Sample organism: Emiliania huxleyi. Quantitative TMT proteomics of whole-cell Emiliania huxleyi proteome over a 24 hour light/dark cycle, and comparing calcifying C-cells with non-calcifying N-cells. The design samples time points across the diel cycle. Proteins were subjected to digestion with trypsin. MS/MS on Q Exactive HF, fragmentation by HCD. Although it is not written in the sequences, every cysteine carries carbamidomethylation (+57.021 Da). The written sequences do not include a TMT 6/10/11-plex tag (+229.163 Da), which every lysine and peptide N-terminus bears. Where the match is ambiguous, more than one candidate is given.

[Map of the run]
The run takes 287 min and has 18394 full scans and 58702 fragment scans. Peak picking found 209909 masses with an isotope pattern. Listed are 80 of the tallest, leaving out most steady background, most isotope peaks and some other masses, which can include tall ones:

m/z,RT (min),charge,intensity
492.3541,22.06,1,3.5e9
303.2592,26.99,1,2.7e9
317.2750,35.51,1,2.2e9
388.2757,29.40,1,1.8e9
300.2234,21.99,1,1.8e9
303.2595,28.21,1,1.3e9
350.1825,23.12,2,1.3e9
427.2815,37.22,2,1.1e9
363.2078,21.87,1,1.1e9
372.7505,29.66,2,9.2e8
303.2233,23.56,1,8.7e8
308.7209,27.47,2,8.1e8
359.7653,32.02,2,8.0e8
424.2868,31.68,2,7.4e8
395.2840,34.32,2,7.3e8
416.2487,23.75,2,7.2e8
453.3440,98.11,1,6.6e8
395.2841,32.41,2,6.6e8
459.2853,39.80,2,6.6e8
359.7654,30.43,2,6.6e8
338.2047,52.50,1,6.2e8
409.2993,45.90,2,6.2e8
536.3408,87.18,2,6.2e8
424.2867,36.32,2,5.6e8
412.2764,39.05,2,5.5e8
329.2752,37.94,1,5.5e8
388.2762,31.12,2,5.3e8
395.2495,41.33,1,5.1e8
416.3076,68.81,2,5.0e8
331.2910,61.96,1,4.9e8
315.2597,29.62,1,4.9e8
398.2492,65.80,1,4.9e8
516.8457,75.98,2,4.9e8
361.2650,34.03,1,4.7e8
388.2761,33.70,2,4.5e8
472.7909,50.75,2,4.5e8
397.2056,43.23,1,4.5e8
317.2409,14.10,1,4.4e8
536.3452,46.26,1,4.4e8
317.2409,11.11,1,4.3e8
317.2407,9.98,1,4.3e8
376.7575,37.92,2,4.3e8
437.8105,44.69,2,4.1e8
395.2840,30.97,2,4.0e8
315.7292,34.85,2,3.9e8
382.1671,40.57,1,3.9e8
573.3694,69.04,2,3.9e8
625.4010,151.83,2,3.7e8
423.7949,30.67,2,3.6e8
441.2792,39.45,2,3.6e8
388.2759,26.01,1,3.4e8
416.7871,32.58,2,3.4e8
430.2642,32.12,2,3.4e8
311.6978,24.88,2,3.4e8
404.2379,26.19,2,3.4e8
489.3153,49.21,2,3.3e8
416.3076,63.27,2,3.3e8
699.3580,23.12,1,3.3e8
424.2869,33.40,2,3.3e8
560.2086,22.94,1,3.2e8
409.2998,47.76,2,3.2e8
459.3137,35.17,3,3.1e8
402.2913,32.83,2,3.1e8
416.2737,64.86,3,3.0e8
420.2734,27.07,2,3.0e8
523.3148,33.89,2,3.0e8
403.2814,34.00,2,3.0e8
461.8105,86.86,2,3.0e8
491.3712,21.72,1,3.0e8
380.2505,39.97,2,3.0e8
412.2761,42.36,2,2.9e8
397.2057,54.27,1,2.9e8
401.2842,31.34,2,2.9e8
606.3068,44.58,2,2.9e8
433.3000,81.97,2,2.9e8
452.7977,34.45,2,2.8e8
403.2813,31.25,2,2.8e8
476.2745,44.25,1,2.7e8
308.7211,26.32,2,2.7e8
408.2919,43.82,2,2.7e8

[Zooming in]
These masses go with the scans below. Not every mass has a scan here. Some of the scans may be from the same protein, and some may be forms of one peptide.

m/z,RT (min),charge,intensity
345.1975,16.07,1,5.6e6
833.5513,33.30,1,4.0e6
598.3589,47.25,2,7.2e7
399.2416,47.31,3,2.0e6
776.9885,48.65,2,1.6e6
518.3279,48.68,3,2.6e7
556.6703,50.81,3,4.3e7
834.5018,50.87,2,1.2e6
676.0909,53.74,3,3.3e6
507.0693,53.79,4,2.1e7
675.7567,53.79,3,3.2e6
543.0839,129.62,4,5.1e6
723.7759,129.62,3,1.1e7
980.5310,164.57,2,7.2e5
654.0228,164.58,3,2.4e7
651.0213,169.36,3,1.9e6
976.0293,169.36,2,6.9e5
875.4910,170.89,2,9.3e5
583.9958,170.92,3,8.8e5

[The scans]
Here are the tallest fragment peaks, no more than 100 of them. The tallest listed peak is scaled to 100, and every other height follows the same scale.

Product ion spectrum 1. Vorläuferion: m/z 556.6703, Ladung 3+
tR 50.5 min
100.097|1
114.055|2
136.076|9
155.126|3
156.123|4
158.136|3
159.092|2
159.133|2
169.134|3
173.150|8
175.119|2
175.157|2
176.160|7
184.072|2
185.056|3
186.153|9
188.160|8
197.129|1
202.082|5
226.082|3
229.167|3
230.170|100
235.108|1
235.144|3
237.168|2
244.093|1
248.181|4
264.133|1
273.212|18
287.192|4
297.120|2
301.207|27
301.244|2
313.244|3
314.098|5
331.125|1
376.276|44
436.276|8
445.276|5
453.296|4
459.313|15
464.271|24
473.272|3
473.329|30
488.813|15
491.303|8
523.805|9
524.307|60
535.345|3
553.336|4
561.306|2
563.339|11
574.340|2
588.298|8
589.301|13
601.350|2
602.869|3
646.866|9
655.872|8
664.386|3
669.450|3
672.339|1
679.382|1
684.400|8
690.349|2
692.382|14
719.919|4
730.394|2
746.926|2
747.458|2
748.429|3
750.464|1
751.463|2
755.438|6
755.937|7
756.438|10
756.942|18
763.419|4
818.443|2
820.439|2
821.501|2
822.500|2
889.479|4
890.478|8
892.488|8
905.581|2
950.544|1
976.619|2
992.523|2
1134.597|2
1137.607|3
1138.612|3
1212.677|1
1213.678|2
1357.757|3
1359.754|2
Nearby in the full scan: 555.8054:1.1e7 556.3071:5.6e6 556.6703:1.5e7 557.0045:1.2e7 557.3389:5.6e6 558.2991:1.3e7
Annotated peaks: {"y1": 376.276, "y2": 491.303, "y4": 905.581, "y4(2+)": 453.296, "y5": 976.619, "y5(2+)": 488.813, "y6(2+)": 553.336, "y7(2+)": 602.869, "y8(2+)": 684.400, "b1": 301.207, "b2": 464.271, "b3": 563.339, "b4": 692.382, "b5": 763.419, "b6": 820.439, "b8(2+)": 646.866, "a1": 273.212, "a2": 436.276, "a3": 535.345, "a4": 664.386, "internal-AGKD": 601.350, "Y immonium": 136.076, "intact tag": 230.170}
First choice: AYVEAGKDK
Assignment confidence: 99%

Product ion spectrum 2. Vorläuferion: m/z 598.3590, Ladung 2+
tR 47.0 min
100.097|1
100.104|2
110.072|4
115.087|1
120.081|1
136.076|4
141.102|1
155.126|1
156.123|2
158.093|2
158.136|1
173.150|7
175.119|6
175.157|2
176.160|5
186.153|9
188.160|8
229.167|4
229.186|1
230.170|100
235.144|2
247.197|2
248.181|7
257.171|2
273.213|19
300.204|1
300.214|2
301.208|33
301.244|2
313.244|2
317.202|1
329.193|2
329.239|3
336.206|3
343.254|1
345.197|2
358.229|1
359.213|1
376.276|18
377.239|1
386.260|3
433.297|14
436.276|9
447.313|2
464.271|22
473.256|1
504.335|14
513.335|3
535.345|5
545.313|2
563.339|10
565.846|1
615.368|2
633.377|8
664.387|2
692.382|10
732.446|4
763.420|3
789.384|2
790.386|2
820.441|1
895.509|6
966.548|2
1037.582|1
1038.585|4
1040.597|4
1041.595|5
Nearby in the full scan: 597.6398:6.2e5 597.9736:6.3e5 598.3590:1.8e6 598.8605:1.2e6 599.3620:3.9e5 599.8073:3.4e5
Against scan 1, the neutral mass is about 472.29 Da lighter. Recurring here: that scan's b1, b2, b3, b4, b5, b6 and y1. Shifted by that mass: scan 1's y4 to 433.297 (y2 here), y5 to 504.335 (y3 here).
Annotated peaks: {"y1": 376.276, "y2": 433.297, "y3": 504.335, "y4": 633.377, "y5": 732.446, "y6": 895.509, "b1": 301.208, "b2": 464.271, "b3": 563.339, "b4": 692.382, "b5": 763.420, "b6": 820.441, "y4-18": 615.368, "a1": 273.213, "a2": 436.276, "a3": 535.345, "a4": 664.387, "Y immonium": 136.076, "intact tag": 230.170}
First choice: AYVEAGK
Assignment confidence: 99%

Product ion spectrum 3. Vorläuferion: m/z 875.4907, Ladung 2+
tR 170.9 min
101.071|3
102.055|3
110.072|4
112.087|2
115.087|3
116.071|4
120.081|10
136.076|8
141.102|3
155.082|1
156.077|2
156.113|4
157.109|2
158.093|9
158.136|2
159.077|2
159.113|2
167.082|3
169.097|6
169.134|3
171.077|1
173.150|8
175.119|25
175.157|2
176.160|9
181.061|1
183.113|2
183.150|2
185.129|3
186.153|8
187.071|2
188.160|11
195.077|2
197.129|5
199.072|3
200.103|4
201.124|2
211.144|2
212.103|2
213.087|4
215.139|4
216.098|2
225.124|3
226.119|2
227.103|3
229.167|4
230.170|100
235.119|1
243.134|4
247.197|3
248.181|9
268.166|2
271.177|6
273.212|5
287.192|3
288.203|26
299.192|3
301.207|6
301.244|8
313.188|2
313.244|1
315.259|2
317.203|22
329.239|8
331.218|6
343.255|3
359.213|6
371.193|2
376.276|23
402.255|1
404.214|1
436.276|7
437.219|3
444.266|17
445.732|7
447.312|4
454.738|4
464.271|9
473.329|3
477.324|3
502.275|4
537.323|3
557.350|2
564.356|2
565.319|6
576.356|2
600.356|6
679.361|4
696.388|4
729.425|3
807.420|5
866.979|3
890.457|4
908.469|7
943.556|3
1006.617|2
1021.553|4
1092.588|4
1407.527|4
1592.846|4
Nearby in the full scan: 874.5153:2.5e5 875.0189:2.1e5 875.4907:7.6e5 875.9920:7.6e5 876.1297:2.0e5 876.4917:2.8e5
Annotated peaks: {"y1": 175.119, "y2": 288.203, "y6": 729.425, "y8": 943.556, "b1": 317.203, "b2": 464.271, "b3": 565.319, "b4": 679.361, "b5": 807.420, "b6": 908.469, "b7": 1021.553, "b8": 1092.588, "y1-18": 157.109, "y1-17": 158.093, "y2-17": 271.177, "b6-18": 890.457, "a2": 436.276, "a3": 537.323, "precursor-17(2+)": 866.979, "internal-LAQ": 313.188, "internal-QLE": 371.193, "Q immonium": 101.071, "E immonium": 102.055, "R-17 immonium": 112.087, "F immonium": 120.081, "intact tag": 230.170}
First choice: SFTNQTLAQLELR
Assignment confidence: 99%

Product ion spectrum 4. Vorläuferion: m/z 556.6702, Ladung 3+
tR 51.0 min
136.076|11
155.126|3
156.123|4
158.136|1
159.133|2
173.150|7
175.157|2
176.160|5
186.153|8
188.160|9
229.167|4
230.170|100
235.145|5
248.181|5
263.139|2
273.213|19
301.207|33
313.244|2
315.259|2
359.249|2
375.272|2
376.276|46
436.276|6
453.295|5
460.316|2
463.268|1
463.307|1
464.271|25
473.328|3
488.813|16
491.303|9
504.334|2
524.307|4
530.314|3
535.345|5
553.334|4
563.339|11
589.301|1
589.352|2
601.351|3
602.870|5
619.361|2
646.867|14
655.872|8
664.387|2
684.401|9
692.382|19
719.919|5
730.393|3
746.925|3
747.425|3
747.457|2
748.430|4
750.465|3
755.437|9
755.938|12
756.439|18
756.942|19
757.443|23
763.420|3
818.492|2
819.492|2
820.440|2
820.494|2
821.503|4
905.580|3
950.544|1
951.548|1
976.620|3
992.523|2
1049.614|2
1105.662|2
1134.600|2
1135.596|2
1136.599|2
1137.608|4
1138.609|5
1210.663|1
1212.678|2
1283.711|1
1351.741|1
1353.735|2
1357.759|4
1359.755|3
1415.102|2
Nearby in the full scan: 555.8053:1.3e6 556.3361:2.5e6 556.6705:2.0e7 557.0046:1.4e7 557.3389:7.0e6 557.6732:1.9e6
The same precursor as scan 1. Shared peaks include that scan's y2, y4, y4(2+), y5, y5(2+), y6(2+), y7(2+) and y8(2+).
Annotated peaks: {"y1": 376.276, "y2": 491.303, "y4": 905.580, "y4(2+)": 453.295, "y5": 976.620, "y5(2+)": 488.813, "y6": 1105.662, "y6(2+)": 553.334, "y7(2+)": 602.870, "y8(2+)": 684.401, "b1": 301.207, "b2": 464.271, "b3": 563.339, "b4": 692.382, "b5": 763.420, "b6": 820.440, "b7(2+)": 589.352, "b8(2+)": 646.867, "y1-17": 359.249, "a1": 273.213, "a2": 436.276, "a3": 535.345, "a4": 664.387, "internal-YV-28": 235.145, "internal-YV": 263.139, "internal-GKD": 530.314, "internal-AGKD": 601.351, "Y immonium": 136.076, "intact tag": 230.170}
First choice: AYVEAGKDK
Assignment confidence: 99%

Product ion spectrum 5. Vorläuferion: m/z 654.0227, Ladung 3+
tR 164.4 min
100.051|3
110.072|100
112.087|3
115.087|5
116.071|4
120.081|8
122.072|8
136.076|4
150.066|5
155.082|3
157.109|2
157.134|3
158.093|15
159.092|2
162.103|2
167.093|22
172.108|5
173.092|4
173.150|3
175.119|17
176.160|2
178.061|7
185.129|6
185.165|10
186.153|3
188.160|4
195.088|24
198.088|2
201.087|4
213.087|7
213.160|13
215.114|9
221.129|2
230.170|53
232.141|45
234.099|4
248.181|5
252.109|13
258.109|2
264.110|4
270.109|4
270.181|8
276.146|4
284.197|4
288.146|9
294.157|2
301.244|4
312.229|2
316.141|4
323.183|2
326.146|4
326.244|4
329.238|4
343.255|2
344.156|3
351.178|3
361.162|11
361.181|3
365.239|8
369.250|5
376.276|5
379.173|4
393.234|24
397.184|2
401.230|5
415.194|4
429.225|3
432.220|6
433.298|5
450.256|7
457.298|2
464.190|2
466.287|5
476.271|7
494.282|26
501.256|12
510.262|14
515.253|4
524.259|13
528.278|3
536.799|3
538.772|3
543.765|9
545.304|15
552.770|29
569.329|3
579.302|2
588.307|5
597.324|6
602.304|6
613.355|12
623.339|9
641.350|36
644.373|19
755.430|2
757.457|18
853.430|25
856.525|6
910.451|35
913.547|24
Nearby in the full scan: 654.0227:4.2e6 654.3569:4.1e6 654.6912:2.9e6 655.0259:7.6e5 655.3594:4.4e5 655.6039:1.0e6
Annotated peaks: {"y1": 175.119, "y2": 232.141, "y3": 361.181, "y4": 432.220, "y5": 545.304, "y6": 644.373, "y7": 757.457, "y8": 856.525, "y9": 913.547, "b1": 393.234, "b2": 494.282, "b3": 641.350, "b5": 853.430, "b6": 910.451, "b7(2+)": 524.259, "b8(2+)": 552.770, "b9(2+)": 602.304, "y1-18": 157.109, "y1-17": 158.093, "y2-17": 215.114, "y3-17": 344.156, "y4-17": 415.194, "y5-17": 528.278, "b2-18": 476.271, "b3-18": 623.339, "b7-18(2+)": 515.253, "b8-18(2+)": 543.765, "a1": 365.239, "a2": 466.287, "a3": 613.355, "internal-LA-28": 157.134, "internal-GH-28": 167.093, "internal-AE-28": 173.092, "internal-LA": 185.129, "internal-VI-28": 185.165, "internal-GH": 195.088, "internal-AE": 201.087, "internal-PD": 213.087, "internal-VI": 213.160, "internal-GHG": 252.109, "internal-AEG": 258.109, "internal-PDG": 270.109, "internal-GVI": 270.181, "internal-VLA": 284.197, "internal-HGV": 294.157, "internal-VIV": 312.229, "internal-IVL": 326.244, "internal-GHGV": 351.178, "internal-GVIV": 369.250, "internal-PDGHG": 464.190, "H immonium": 110.072, "R-17 immonium": 112.087, "F immonium": 120.081, "Y immonium": 136.076, "intact tag": 230.170}
First choice: YTFPDGHGVIVLAEGR
Assignment confidence: 99%

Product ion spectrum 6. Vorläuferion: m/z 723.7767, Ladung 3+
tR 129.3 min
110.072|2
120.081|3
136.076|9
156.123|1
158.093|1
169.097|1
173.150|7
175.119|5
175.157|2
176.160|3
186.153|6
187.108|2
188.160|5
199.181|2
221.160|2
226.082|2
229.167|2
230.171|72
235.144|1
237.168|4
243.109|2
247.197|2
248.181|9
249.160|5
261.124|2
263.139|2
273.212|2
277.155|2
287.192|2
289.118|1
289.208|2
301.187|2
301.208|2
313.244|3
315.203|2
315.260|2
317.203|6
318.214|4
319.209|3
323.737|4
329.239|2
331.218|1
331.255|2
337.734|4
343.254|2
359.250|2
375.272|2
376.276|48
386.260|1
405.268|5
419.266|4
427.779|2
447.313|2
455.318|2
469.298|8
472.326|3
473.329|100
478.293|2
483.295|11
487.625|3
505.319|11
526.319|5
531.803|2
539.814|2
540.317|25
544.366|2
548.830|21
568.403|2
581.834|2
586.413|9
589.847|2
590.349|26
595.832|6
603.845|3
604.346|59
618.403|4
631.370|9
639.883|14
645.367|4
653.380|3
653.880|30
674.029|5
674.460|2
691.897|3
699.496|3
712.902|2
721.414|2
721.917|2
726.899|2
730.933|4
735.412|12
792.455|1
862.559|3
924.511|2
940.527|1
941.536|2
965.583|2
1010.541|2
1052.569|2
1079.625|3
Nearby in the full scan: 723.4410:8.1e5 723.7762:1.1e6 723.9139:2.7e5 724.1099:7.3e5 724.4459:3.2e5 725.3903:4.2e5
Annotated peaks: {"y1": 376.276, "y2": 473.329, "y2(2+)": 237.168, "y3": 586.413, "y4": 699.496, "y5": 862.559, "b1": 317.203, "b2": 674.460, "b2(2+)": 337.734, "b3(2+)": 419.266, "b4": 965.583, "b4(2+)": 483.295, "b5": 1079.625, "b5(2+)": 540.317, "b6(2+)": 604.346, "b7(2+)": 653.880, "b8(2+)": 735.412, "y1-17": 359.250, "y2-18": 455.318, "y3-18": 568.403, "b5-17(2+)": 531.803, "b6-17(2+)": 595.832, "b7-17(2+)": 645.367, "b8-17(2+)": 726.899, "a1": 289.208, "internal-VY-28": 235.144, "internal-QN": 243.109, "internal-YL-28": 249.160, "internal-VY": 263.139, "internal-YL": 277.155, "Y immonium": 136.076, "intact tag": 230.171}
First choice: SKYQNQVYLLPK selected as M+1
Assignment confidence: 99%

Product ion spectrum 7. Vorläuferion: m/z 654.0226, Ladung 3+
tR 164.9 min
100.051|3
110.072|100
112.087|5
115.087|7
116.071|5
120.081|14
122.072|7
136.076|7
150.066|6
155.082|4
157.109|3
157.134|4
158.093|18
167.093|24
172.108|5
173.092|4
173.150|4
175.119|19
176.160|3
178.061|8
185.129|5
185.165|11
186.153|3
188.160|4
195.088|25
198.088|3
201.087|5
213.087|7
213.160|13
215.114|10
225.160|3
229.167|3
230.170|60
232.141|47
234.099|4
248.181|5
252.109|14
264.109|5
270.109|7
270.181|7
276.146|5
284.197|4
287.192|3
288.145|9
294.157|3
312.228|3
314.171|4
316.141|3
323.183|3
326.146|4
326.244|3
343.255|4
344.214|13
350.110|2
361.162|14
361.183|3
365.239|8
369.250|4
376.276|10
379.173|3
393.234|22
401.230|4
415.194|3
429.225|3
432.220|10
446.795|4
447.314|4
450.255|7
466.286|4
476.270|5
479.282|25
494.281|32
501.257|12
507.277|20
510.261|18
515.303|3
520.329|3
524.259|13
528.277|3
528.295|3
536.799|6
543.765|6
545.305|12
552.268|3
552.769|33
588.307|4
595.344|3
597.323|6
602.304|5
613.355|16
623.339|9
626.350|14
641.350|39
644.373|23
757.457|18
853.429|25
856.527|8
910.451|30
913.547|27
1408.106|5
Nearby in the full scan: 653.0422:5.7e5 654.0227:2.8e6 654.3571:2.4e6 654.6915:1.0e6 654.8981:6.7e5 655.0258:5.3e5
Same precursor as scan 5. Shared peaks include that scan's y2, y3, y4, y5, y6, y7, y8 and y9.
Annotated peaks: {"y1": 175.119, "y2": 232.141, "y3": 361.183, "y4": 432.220, "y5": 545.305, "y6": 644.373, "y7": 757.457, "y8": 856.527, "y9": 913.547, "b1": 393.234, "b2": 494.281, "b3": 641.350, "b5": 853.429, "b6": 910.451, "b7(2+)": 524.259, "b8(2+)": 552.769, "b9(2+)": 602.304, "y1-18": 157.109, "y1-17": 158.093, "y2-17": 215.114, "y4-17": 415.194, "y5-17": 528.277, "b2-18": 476.270, "b3-18": 623.339, "b8-18(2+)": 543.765, "a1": 365.239, "a2": 466.286, "a3": 613.355, "internal-LA-28": 157.134, "internal-GH-28": 167.093, "internal-AE-28": 173.092, "internal-LA": 185.129, "internal-VI-28": 185.165, "internal-GH": 195.088, "internal-AE": 201.087, "internal-PD": 213.087, "internal-VI": 213.160, "internal-GHG": 252.109, "internal-PDG": 270.109, "internal-GVI": 270.181, "internal-VLA": 284.197, "internal-HGV": 294.157, "internal-VIV": 312.228, "internal-LAE": 314.171, "internal-IVL": 326.244, "internal-GVIV": 369.250, "H immonium": 110.072, "R-17 immonium": 112.087, "F immonium": 120.081, "Y immonium": 136.076, "intact tag": 230.170}
First choice: YTFPDGHGVIVLAEGR
Assignment confidence: 99%

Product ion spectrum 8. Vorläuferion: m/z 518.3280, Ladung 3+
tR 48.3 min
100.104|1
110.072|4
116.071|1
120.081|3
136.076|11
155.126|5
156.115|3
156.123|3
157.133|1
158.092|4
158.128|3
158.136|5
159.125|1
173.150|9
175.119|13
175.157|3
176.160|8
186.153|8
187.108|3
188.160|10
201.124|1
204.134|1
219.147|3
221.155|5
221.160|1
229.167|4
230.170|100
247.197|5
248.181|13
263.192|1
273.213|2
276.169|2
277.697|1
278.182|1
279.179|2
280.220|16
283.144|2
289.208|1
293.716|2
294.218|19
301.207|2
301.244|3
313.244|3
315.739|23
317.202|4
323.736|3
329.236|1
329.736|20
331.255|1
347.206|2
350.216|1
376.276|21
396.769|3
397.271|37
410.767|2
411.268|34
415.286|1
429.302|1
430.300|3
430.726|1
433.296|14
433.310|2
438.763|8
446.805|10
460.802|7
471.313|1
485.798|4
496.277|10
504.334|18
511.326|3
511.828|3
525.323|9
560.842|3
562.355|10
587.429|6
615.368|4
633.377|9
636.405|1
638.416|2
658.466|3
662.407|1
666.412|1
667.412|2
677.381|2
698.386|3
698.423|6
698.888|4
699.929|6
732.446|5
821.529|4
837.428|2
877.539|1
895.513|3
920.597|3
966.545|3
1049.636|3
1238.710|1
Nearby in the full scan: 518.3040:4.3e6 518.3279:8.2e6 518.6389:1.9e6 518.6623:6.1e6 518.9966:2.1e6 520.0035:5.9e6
Against scan 2, the neutral mass is about 357.26 Da heavier. Recurring here: scan 2's y1, y2, y3, y4, y5 and y6. Moved by the same mass: scan 2's b1 to 658.466 (b2 here), b2 to 821.529 (b3 here), b3 to 920.597 (b4 here), b4 to 1049.636 (b5 here).
Annotated peaks: {"y1": 376.276, "y2": 433.296, "y3": 504.334, "y4": 633.377, "y5": 732.446, "y6": 895.513, "y7": 966.545, "b1": 587.429, "b1(2+)": 294.218, "b2": 658.466, "b2(2+)": 329.736, "b3": 821.529, "b3(2+)": 411.268, "b4": 920.597, "b4(2+)": 460.802, "b5": 1049.636, "b5(2+)": 525.323, "b6(2+)": 560.842, "y2-18": 415.286, "y4-18": 615.368, "Y immonium": 136.076, "intact tag": 230.170}
First choice: KAYVEAGK
Assignment confidence: 99%

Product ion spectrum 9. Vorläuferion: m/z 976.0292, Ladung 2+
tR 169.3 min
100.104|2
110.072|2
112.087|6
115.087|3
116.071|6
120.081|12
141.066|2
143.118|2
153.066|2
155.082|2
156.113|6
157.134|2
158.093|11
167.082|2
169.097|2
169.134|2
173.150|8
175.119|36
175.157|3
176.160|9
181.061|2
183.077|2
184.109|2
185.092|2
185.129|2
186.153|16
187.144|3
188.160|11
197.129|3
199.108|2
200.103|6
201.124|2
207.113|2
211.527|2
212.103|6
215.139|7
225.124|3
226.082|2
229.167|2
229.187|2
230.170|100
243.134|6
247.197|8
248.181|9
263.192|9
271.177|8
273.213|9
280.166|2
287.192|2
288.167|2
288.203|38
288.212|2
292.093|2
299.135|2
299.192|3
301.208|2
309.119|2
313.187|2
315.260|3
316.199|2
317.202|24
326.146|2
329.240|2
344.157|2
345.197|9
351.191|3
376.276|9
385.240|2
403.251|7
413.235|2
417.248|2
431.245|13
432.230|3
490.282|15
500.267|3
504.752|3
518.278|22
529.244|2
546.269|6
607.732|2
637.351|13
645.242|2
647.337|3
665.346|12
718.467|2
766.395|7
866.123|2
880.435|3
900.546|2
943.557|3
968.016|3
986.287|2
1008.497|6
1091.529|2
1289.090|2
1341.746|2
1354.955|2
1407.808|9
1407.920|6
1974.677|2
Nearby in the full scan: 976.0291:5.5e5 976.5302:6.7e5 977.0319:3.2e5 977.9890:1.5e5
Against scan 3, this peptide measures about 201.08 Da heavier. Recurring here: that scan's b1, y1, y2 and y8. Moved by the same mass: scan 3's b2 to 665.346 (b4 here), b3 to 766.395 (b5 here), b4 to 880.435 (b6 here), b5 to 1008.497 (b7 here).
Annotated peaks: {"y1": 175.119, "y2": 288.203, "y3": 417.248, "y8": 943.557, "b1": 317.202, "b2": 431.245, "b3": 518.278, "b4": 665.346, "b5": 766.395, "b6": 880.435, "b7": 1008.497, "y1-17": 158.093, "y2-17": 271.177, "b2-18": 413.235, "b3-18": 500.267, "b4-18": 647.337, "b8-18": 1091.529, "a2": 403.251, "a3": 490.282, "a4": 637.351, "internal-LAQ": 313.187, "internal-TNQ-18": 326.146, "internal-TNQ": 344.157, "R-17 immonium": 112.087, "F immonium": 120.081, "intact tag": 230.170}
First choice: SNSFTNQTLAQLELR
Assignment confidence: 99%

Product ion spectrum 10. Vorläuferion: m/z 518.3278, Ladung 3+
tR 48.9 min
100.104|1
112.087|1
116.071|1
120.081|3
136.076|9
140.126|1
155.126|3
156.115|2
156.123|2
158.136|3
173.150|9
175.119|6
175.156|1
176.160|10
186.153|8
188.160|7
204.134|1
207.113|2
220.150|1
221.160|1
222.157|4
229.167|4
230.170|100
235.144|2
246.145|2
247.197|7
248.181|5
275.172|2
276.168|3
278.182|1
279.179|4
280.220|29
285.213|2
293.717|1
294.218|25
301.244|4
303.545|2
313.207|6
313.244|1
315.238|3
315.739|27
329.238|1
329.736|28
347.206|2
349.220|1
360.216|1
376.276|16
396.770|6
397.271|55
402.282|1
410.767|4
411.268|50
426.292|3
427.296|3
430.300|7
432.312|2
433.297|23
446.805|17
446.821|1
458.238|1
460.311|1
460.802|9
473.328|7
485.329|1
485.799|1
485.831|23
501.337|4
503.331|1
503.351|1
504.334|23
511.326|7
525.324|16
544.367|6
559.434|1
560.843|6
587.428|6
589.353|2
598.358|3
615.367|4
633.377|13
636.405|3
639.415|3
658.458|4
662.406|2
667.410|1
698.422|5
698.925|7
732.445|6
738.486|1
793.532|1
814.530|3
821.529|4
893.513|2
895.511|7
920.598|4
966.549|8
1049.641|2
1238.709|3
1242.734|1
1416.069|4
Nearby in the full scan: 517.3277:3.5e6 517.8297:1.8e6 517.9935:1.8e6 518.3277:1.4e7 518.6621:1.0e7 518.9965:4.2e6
The same precursor as scan 8. The peaks in common include that scan's b6(2+), y1, y2, y3, y4, y5, y6 and y7.
Annotated peaks: {"y1": 376.276, "y2": 433.297, "y3": 504.334, "y4": 633.377, "y5": 732.445, "y6": 895.511, "y7": 966.549, "b1": 587.428, "b1(2+)": 294.218, "b2(2+)": 329.736, "b3": 821.529, "b3(2+)": 411.268, "b4": 920.598, "b4(2+)": 460.802, "b5": 1049.641, "b5(2+)": 525.324, "b6(2+)": 560.843, "b7(2+)": 589.353, "y4-18": 615.367, "a1": 559.434, "a3": 793.532, "Y immonium": 136.076, "intact tag": 230.170}
First choice: KAYVEAGK
Assignment confidence: 99%

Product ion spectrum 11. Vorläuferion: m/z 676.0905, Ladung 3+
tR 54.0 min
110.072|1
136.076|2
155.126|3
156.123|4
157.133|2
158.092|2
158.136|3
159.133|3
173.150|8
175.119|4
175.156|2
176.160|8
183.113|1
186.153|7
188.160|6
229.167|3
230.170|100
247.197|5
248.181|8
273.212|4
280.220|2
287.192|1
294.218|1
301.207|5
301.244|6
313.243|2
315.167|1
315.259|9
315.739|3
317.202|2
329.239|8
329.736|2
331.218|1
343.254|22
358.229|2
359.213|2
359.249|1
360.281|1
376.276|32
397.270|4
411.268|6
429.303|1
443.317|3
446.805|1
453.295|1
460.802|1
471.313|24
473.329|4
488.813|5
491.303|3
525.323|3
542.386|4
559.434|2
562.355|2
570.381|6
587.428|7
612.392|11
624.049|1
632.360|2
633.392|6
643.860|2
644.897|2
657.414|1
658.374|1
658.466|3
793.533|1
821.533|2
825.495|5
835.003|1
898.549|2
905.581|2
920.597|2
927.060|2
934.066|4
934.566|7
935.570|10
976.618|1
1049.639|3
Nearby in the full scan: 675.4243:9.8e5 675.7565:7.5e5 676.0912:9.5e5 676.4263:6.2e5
Annotated peaks: {"y1": 376.276, "y2": 491.303, "y4": 905.581, "y4(2+)": 453.295, "y5": 976.618, "y5(2+)": 488.813, "b1": 587.428, "b1(2+)": 294.218, "b2": 658.466, "b2(2+)": 329.736, "b3": 821.533, "b3(2+)": 411.268, "b4": 920.597, "b4(2+)": 460.802, "b5": 1049.639, "b5(2+)": 525.323, "b9(2+)": 825.495, "y1-17": 359.249, "a1": 559.434, "a3": 793.533, "Y immonium": 136.076, "intact tag": 230.170}
First choice: KAYVEAGKDK selected as M+1
Assignment confidence: 99%

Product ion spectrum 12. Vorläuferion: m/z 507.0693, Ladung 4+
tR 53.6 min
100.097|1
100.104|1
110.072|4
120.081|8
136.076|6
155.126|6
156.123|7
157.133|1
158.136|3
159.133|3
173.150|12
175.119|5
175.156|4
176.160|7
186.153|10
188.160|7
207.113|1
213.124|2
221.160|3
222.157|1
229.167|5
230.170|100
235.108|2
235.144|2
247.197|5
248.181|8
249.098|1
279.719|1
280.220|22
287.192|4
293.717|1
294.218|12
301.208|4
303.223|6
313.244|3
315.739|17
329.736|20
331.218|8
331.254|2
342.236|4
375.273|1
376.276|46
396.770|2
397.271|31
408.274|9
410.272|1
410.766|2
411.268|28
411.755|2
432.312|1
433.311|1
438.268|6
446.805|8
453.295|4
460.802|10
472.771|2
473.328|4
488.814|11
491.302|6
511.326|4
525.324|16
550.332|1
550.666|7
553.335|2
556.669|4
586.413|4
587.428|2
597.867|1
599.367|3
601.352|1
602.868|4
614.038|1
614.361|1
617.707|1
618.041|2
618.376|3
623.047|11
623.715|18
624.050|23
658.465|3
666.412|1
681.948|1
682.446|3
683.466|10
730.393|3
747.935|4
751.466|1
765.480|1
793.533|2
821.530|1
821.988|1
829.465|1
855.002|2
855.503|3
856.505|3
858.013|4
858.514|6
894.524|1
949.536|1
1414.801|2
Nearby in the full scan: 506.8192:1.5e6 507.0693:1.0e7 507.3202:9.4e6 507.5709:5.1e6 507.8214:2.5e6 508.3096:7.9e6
Compared with scan 1, this peptide measures about 357.26 Da heavier. Shared peaks include that scan's y1, y2, y4(2+), y5(2+), y6(2+) and y7(2+). Moved by the same mass: that scan's b1 to 658.465 (b2 here), b2 to 821.530 (b3 here).
Annotated peaks: {"y1": 376.276, "y2": 491.302, "y4(2+)": 453.295, "y5(2+)": 488.814, "y6(2+)": 553.335, "y7(2+)": 602.868, "b1": 587.428, "b1(2+)": 294.218, "b2": 658.465, "b2(2+)": 329.736, "b3": 821.530, "b3(2+)": 411.268, "b4(2+)": 460.802, "b5(2+)": 525.324, "b9(3+)": 550.666, "a3": 793.533, "internal-AGKD": 601.352, "Y immonium": 136.076, "intact tag": 230.170}
First choice: KAYVEAGKDK
Assignment confidence: 99%

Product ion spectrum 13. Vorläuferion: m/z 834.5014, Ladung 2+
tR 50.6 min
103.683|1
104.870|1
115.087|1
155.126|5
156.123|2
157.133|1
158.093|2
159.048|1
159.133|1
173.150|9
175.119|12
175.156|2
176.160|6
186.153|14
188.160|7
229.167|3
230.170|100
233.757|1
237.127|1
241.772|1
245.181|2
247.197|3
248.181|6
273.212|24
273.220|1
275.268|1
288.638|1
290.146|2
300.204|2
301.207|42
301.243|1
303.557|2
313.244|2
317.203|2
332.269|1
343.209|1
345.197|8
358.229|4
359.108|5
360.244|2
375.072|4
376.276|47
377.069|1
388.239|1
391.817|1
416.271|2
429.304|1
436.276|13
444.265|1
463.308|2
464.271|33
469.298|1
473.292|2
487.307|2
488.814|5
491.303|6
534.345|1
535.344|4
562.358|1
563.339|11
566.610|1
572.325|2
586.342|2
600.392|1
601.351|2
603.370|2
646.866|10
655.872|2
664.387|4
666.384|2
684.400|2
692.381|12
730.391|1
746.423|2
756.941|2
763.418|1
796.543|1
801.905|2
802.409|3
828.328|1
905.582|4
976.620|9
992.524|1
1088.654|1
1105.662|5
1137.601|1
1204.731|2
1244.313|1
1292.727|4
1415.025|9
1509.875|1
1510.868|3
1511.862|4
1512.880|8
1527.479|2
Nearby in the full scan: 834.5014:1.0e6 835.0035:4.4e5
The same neutral mass as scan 4, in a different charge state and at about the same time. Shared peaks include scan 4's b8(2+), y1, y2, y4, y5, y5(2+), y6 and y8(2+).
Annotated peaks: {"y1": 376.276, "y2": 491.303, "y4": 905.582, "y5": 976.620, "y5(2+)": 488.814, "y6": 1105.662, "y7": 1204.731, "y8(2+)": 684.400, "b1": 301.207, "b2": 464.271, "b3": 563.339, "b4": 692.381, "b5": 763.418, "b8": 1292.727, "b8(2+)": 646.866, "y2-18": 473.292, "a1": 273.212, "a2": 436.276, "a3": 535.344, "a4": 664.387, "internal-AGKD": 601.351, "intact tag": 230.170}
First choice: AYVEAGKDK
Assignment confidence: 99%

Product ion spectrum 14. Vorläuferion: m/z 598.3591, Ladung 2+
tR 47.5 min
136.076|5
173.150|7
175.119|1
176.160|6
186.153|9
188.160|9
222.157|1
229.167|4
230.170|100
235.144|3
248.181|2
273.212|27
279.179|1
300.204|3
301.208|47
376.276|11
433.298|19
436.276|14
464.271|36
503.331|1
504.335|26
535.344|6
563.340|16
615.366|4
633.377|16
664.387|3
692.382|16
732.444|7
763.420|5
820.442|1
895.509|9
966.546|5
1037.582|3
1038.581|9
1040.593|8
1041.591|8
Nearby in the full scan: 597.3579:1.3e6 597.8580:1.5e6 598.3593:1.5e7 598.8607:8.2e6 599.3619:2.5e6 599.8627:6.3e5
The same precursor as scan 2. The peaks in common include that scan's b5, b6, y1, y2, y3, y4, y5 and y6.
Annotated peaks: {"y1": 376.276, "y2": 433.298, "y3": 504.335, "y4": 633.377, "y5": 732.444, "y6": 895.509, "b1": 301.208, "b2": 464.271, "b3": 563.340, "b4": 692.382, "b5": 763.420, "b6": 820.442, "y4-18": 615.366, "a1": 273.212, "a2": 436.276, "a3": 535.344, "a4": 664.387, "Y immonium": 136.076, "intact tag": 230.170}
First choice: AYVEAGK
Assignment confidence: 99%

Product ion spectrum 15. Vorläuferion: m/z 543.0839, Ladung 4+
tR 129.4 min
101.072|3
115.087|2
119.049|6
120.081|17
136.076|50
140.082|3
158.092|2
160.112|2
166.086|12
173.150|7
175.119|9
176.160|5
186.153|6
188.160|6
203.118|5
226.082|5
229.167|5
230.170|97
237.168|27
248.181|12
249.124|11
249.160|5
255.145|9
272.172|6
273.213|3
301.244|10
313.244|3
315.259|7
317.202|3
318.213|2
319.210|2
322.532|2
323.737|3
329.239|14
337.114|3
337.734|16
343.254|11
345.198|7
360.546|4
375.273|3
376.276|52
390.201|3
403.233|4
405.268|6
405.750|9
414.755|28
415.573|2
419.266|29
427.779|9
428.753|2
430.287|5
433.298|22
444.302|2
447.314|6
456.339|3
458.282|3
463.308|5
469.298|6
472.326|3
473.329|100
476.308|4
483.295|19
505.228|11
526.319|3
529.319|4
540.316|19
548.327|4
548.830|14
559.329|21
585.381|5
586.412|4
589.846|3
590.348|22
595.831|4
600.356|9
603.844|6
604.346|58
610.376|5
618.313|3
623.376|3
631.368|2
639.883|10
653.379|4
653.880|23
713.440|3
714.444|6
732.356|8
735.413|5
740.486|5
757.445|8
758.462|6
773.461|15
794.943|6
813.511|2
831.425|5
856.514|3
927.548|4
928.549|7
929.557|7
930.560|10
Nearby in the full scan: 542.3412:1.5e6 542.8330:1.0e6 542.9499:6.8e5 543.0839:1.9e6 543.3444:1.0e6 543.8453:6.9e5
Annotated peaks: {"y1": 376.276, "y2": 473.329, "y2(2+)": 237.168, "y3": 586.412, "b1": 317.202, "b2(2+)": 337.734, "b3(2+)": 419.266, "b4(2+)": 483.295, "b5(2+)": 540.316, "b6(2+)": 604.346, "b7(2+)": 653.880, "b8(2+)": 735.413, "b6-17(2+)": 595.831, "Q immonium": 101.072, "Y immonium": 136.076, "intact tag": 230.170}
First choice: SKYQNQVYLLPK selected as M+1
Assignment confidence: 99%

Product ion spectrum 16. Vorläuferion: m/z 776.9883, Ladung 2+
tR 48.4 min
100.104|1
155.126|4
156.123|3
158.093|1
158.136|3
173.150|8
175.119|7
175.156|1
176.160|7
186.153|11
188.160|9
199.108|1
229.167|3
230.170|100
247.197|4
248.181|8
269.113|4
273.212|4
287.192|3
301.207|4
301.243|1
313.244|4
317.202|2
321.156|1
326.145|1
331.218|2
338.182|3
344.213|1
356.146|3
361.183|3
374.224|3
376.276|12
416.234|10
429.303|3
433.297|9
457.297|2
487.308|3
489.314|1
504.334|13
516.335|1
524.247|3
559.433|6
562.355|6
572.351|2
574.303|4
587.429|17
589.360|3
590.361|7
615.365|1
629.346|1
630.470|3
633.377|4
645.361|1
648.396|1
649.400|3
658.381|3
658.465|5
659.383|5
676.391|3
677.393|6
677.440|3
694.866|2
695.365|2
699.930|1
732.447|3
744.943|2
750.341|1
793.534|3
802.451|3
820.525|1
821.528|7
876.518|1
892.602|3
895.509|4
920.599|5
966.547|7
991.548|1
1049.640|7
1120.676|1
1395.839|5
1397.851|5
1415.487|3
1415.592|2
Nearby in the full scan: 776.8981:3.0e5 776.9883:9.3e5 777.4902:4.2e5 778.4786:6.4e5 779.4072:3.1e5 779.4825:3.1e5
Same neutral mass as scan 8, in a different charge state and at about the same time. The peaks in common include that scan's b5, y1, y2, y3, y4, y5, y6 and y7.
Annotated peaks: {"y1": 376.276, "y2": 433.297, "y3": 504.334, "y4": 633.377, "y5": 732.447, "y6": 895.509, "y7": 966.547, "b1": 587.429, "b2": 658.465, "b3": 821.528, "b4": 920.599, "b5": 1049.640, "b6": 1120.676, "y3-17": 487.308, "y4-18": 615.365, "a1": 559.433, "a2": 630.470, "a3": 793.534, "a4": 892.602, "intact tag": 230.170}
First choice: KAYVEAGK
Assignment confidence: 99%

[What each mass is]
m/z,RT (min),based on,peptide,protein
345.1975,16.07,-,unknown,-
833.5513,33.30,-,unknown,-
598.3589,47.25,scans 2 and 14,AYVEAGK,Adenosylhomocysteinase (A0A6V2YQE6)
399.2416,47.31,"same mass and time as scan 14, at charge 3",AYVEAGK,Adenosylhomocysteinase (A0A6V2YQE6)
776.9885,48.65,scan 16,KAYVEAGK,Adenosylhomocysteinase (A0A6V2YQE6)
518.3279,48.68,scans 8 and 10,KAYVEAGK,Adenosylhomocysteinase (A0A6V2YQE6)
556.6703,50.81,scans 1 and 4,AYVEAGKDK,Adenosylhomocysteinase (A0A6V2YQE6)
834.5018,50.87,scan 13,AYVEAGKDK,Adenosylhomocysteinase (A0A6V2YQE6)
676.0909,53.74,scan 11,KAYVEAGKDK selected as M+1,Adenosylhomocysteinase (A0A6V2YQE6)
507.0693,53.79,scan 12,KAYVEAGKDK,Adenosylhomocysteinase (A0A6V2YQE6)
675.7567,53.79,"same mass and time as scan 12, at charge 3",KAYVEAGKDK,Adenosylhomocysteinase (A0A6V2YQE6)
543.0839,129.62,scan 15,SKYQNQVYLLPK selected as M+1,Adenosylhomocysteinase (A0A6V2YQE6)
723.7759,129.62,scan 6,SKYQNQVYLLPK selected as M+1,Adenosylhomocysteinase (A0A6V2YQE6)
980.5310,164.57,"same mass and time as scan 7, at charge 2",YTFPDGHGVIVLAEGR,Adenosylhomocysteinase (A0A6V2YQE6)
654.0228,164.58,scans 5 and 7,YTFPDGHGVIVLAEGR,Adenosylhomocysteinase (A0A6V2YQE6)
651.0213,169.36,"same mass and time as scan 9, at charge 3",SNSFTNQTLAQLELR,Adenosylhomocysteinase (A0A6V2YQE6)
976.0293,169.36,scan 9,SNSFTNQTLAQLELR,Adenosylhomocysteinase (A0A6V2YQE6)
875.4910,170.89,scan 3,SFTNQTLAQLELR,Adenosylhomocysteinase (A0A6V2YQE6)
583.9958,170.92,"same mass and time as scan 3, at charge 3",SFTNQTLAQLELR,Adenosylhomocysteinase (A0A6V2YQE6)

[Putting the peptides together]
- Scans 1, 2, 3, 4, 5, 6, 7, 8, 9, 10, 11, 12, 13, 14, 15 and 16: 8 peptides of Adenosylhomocysteinase (EHUX00137_LOCUS45828, A0A6V2YQE6). These scans cover residues 400-415, 431-455 and 458-469 of its 513 residues.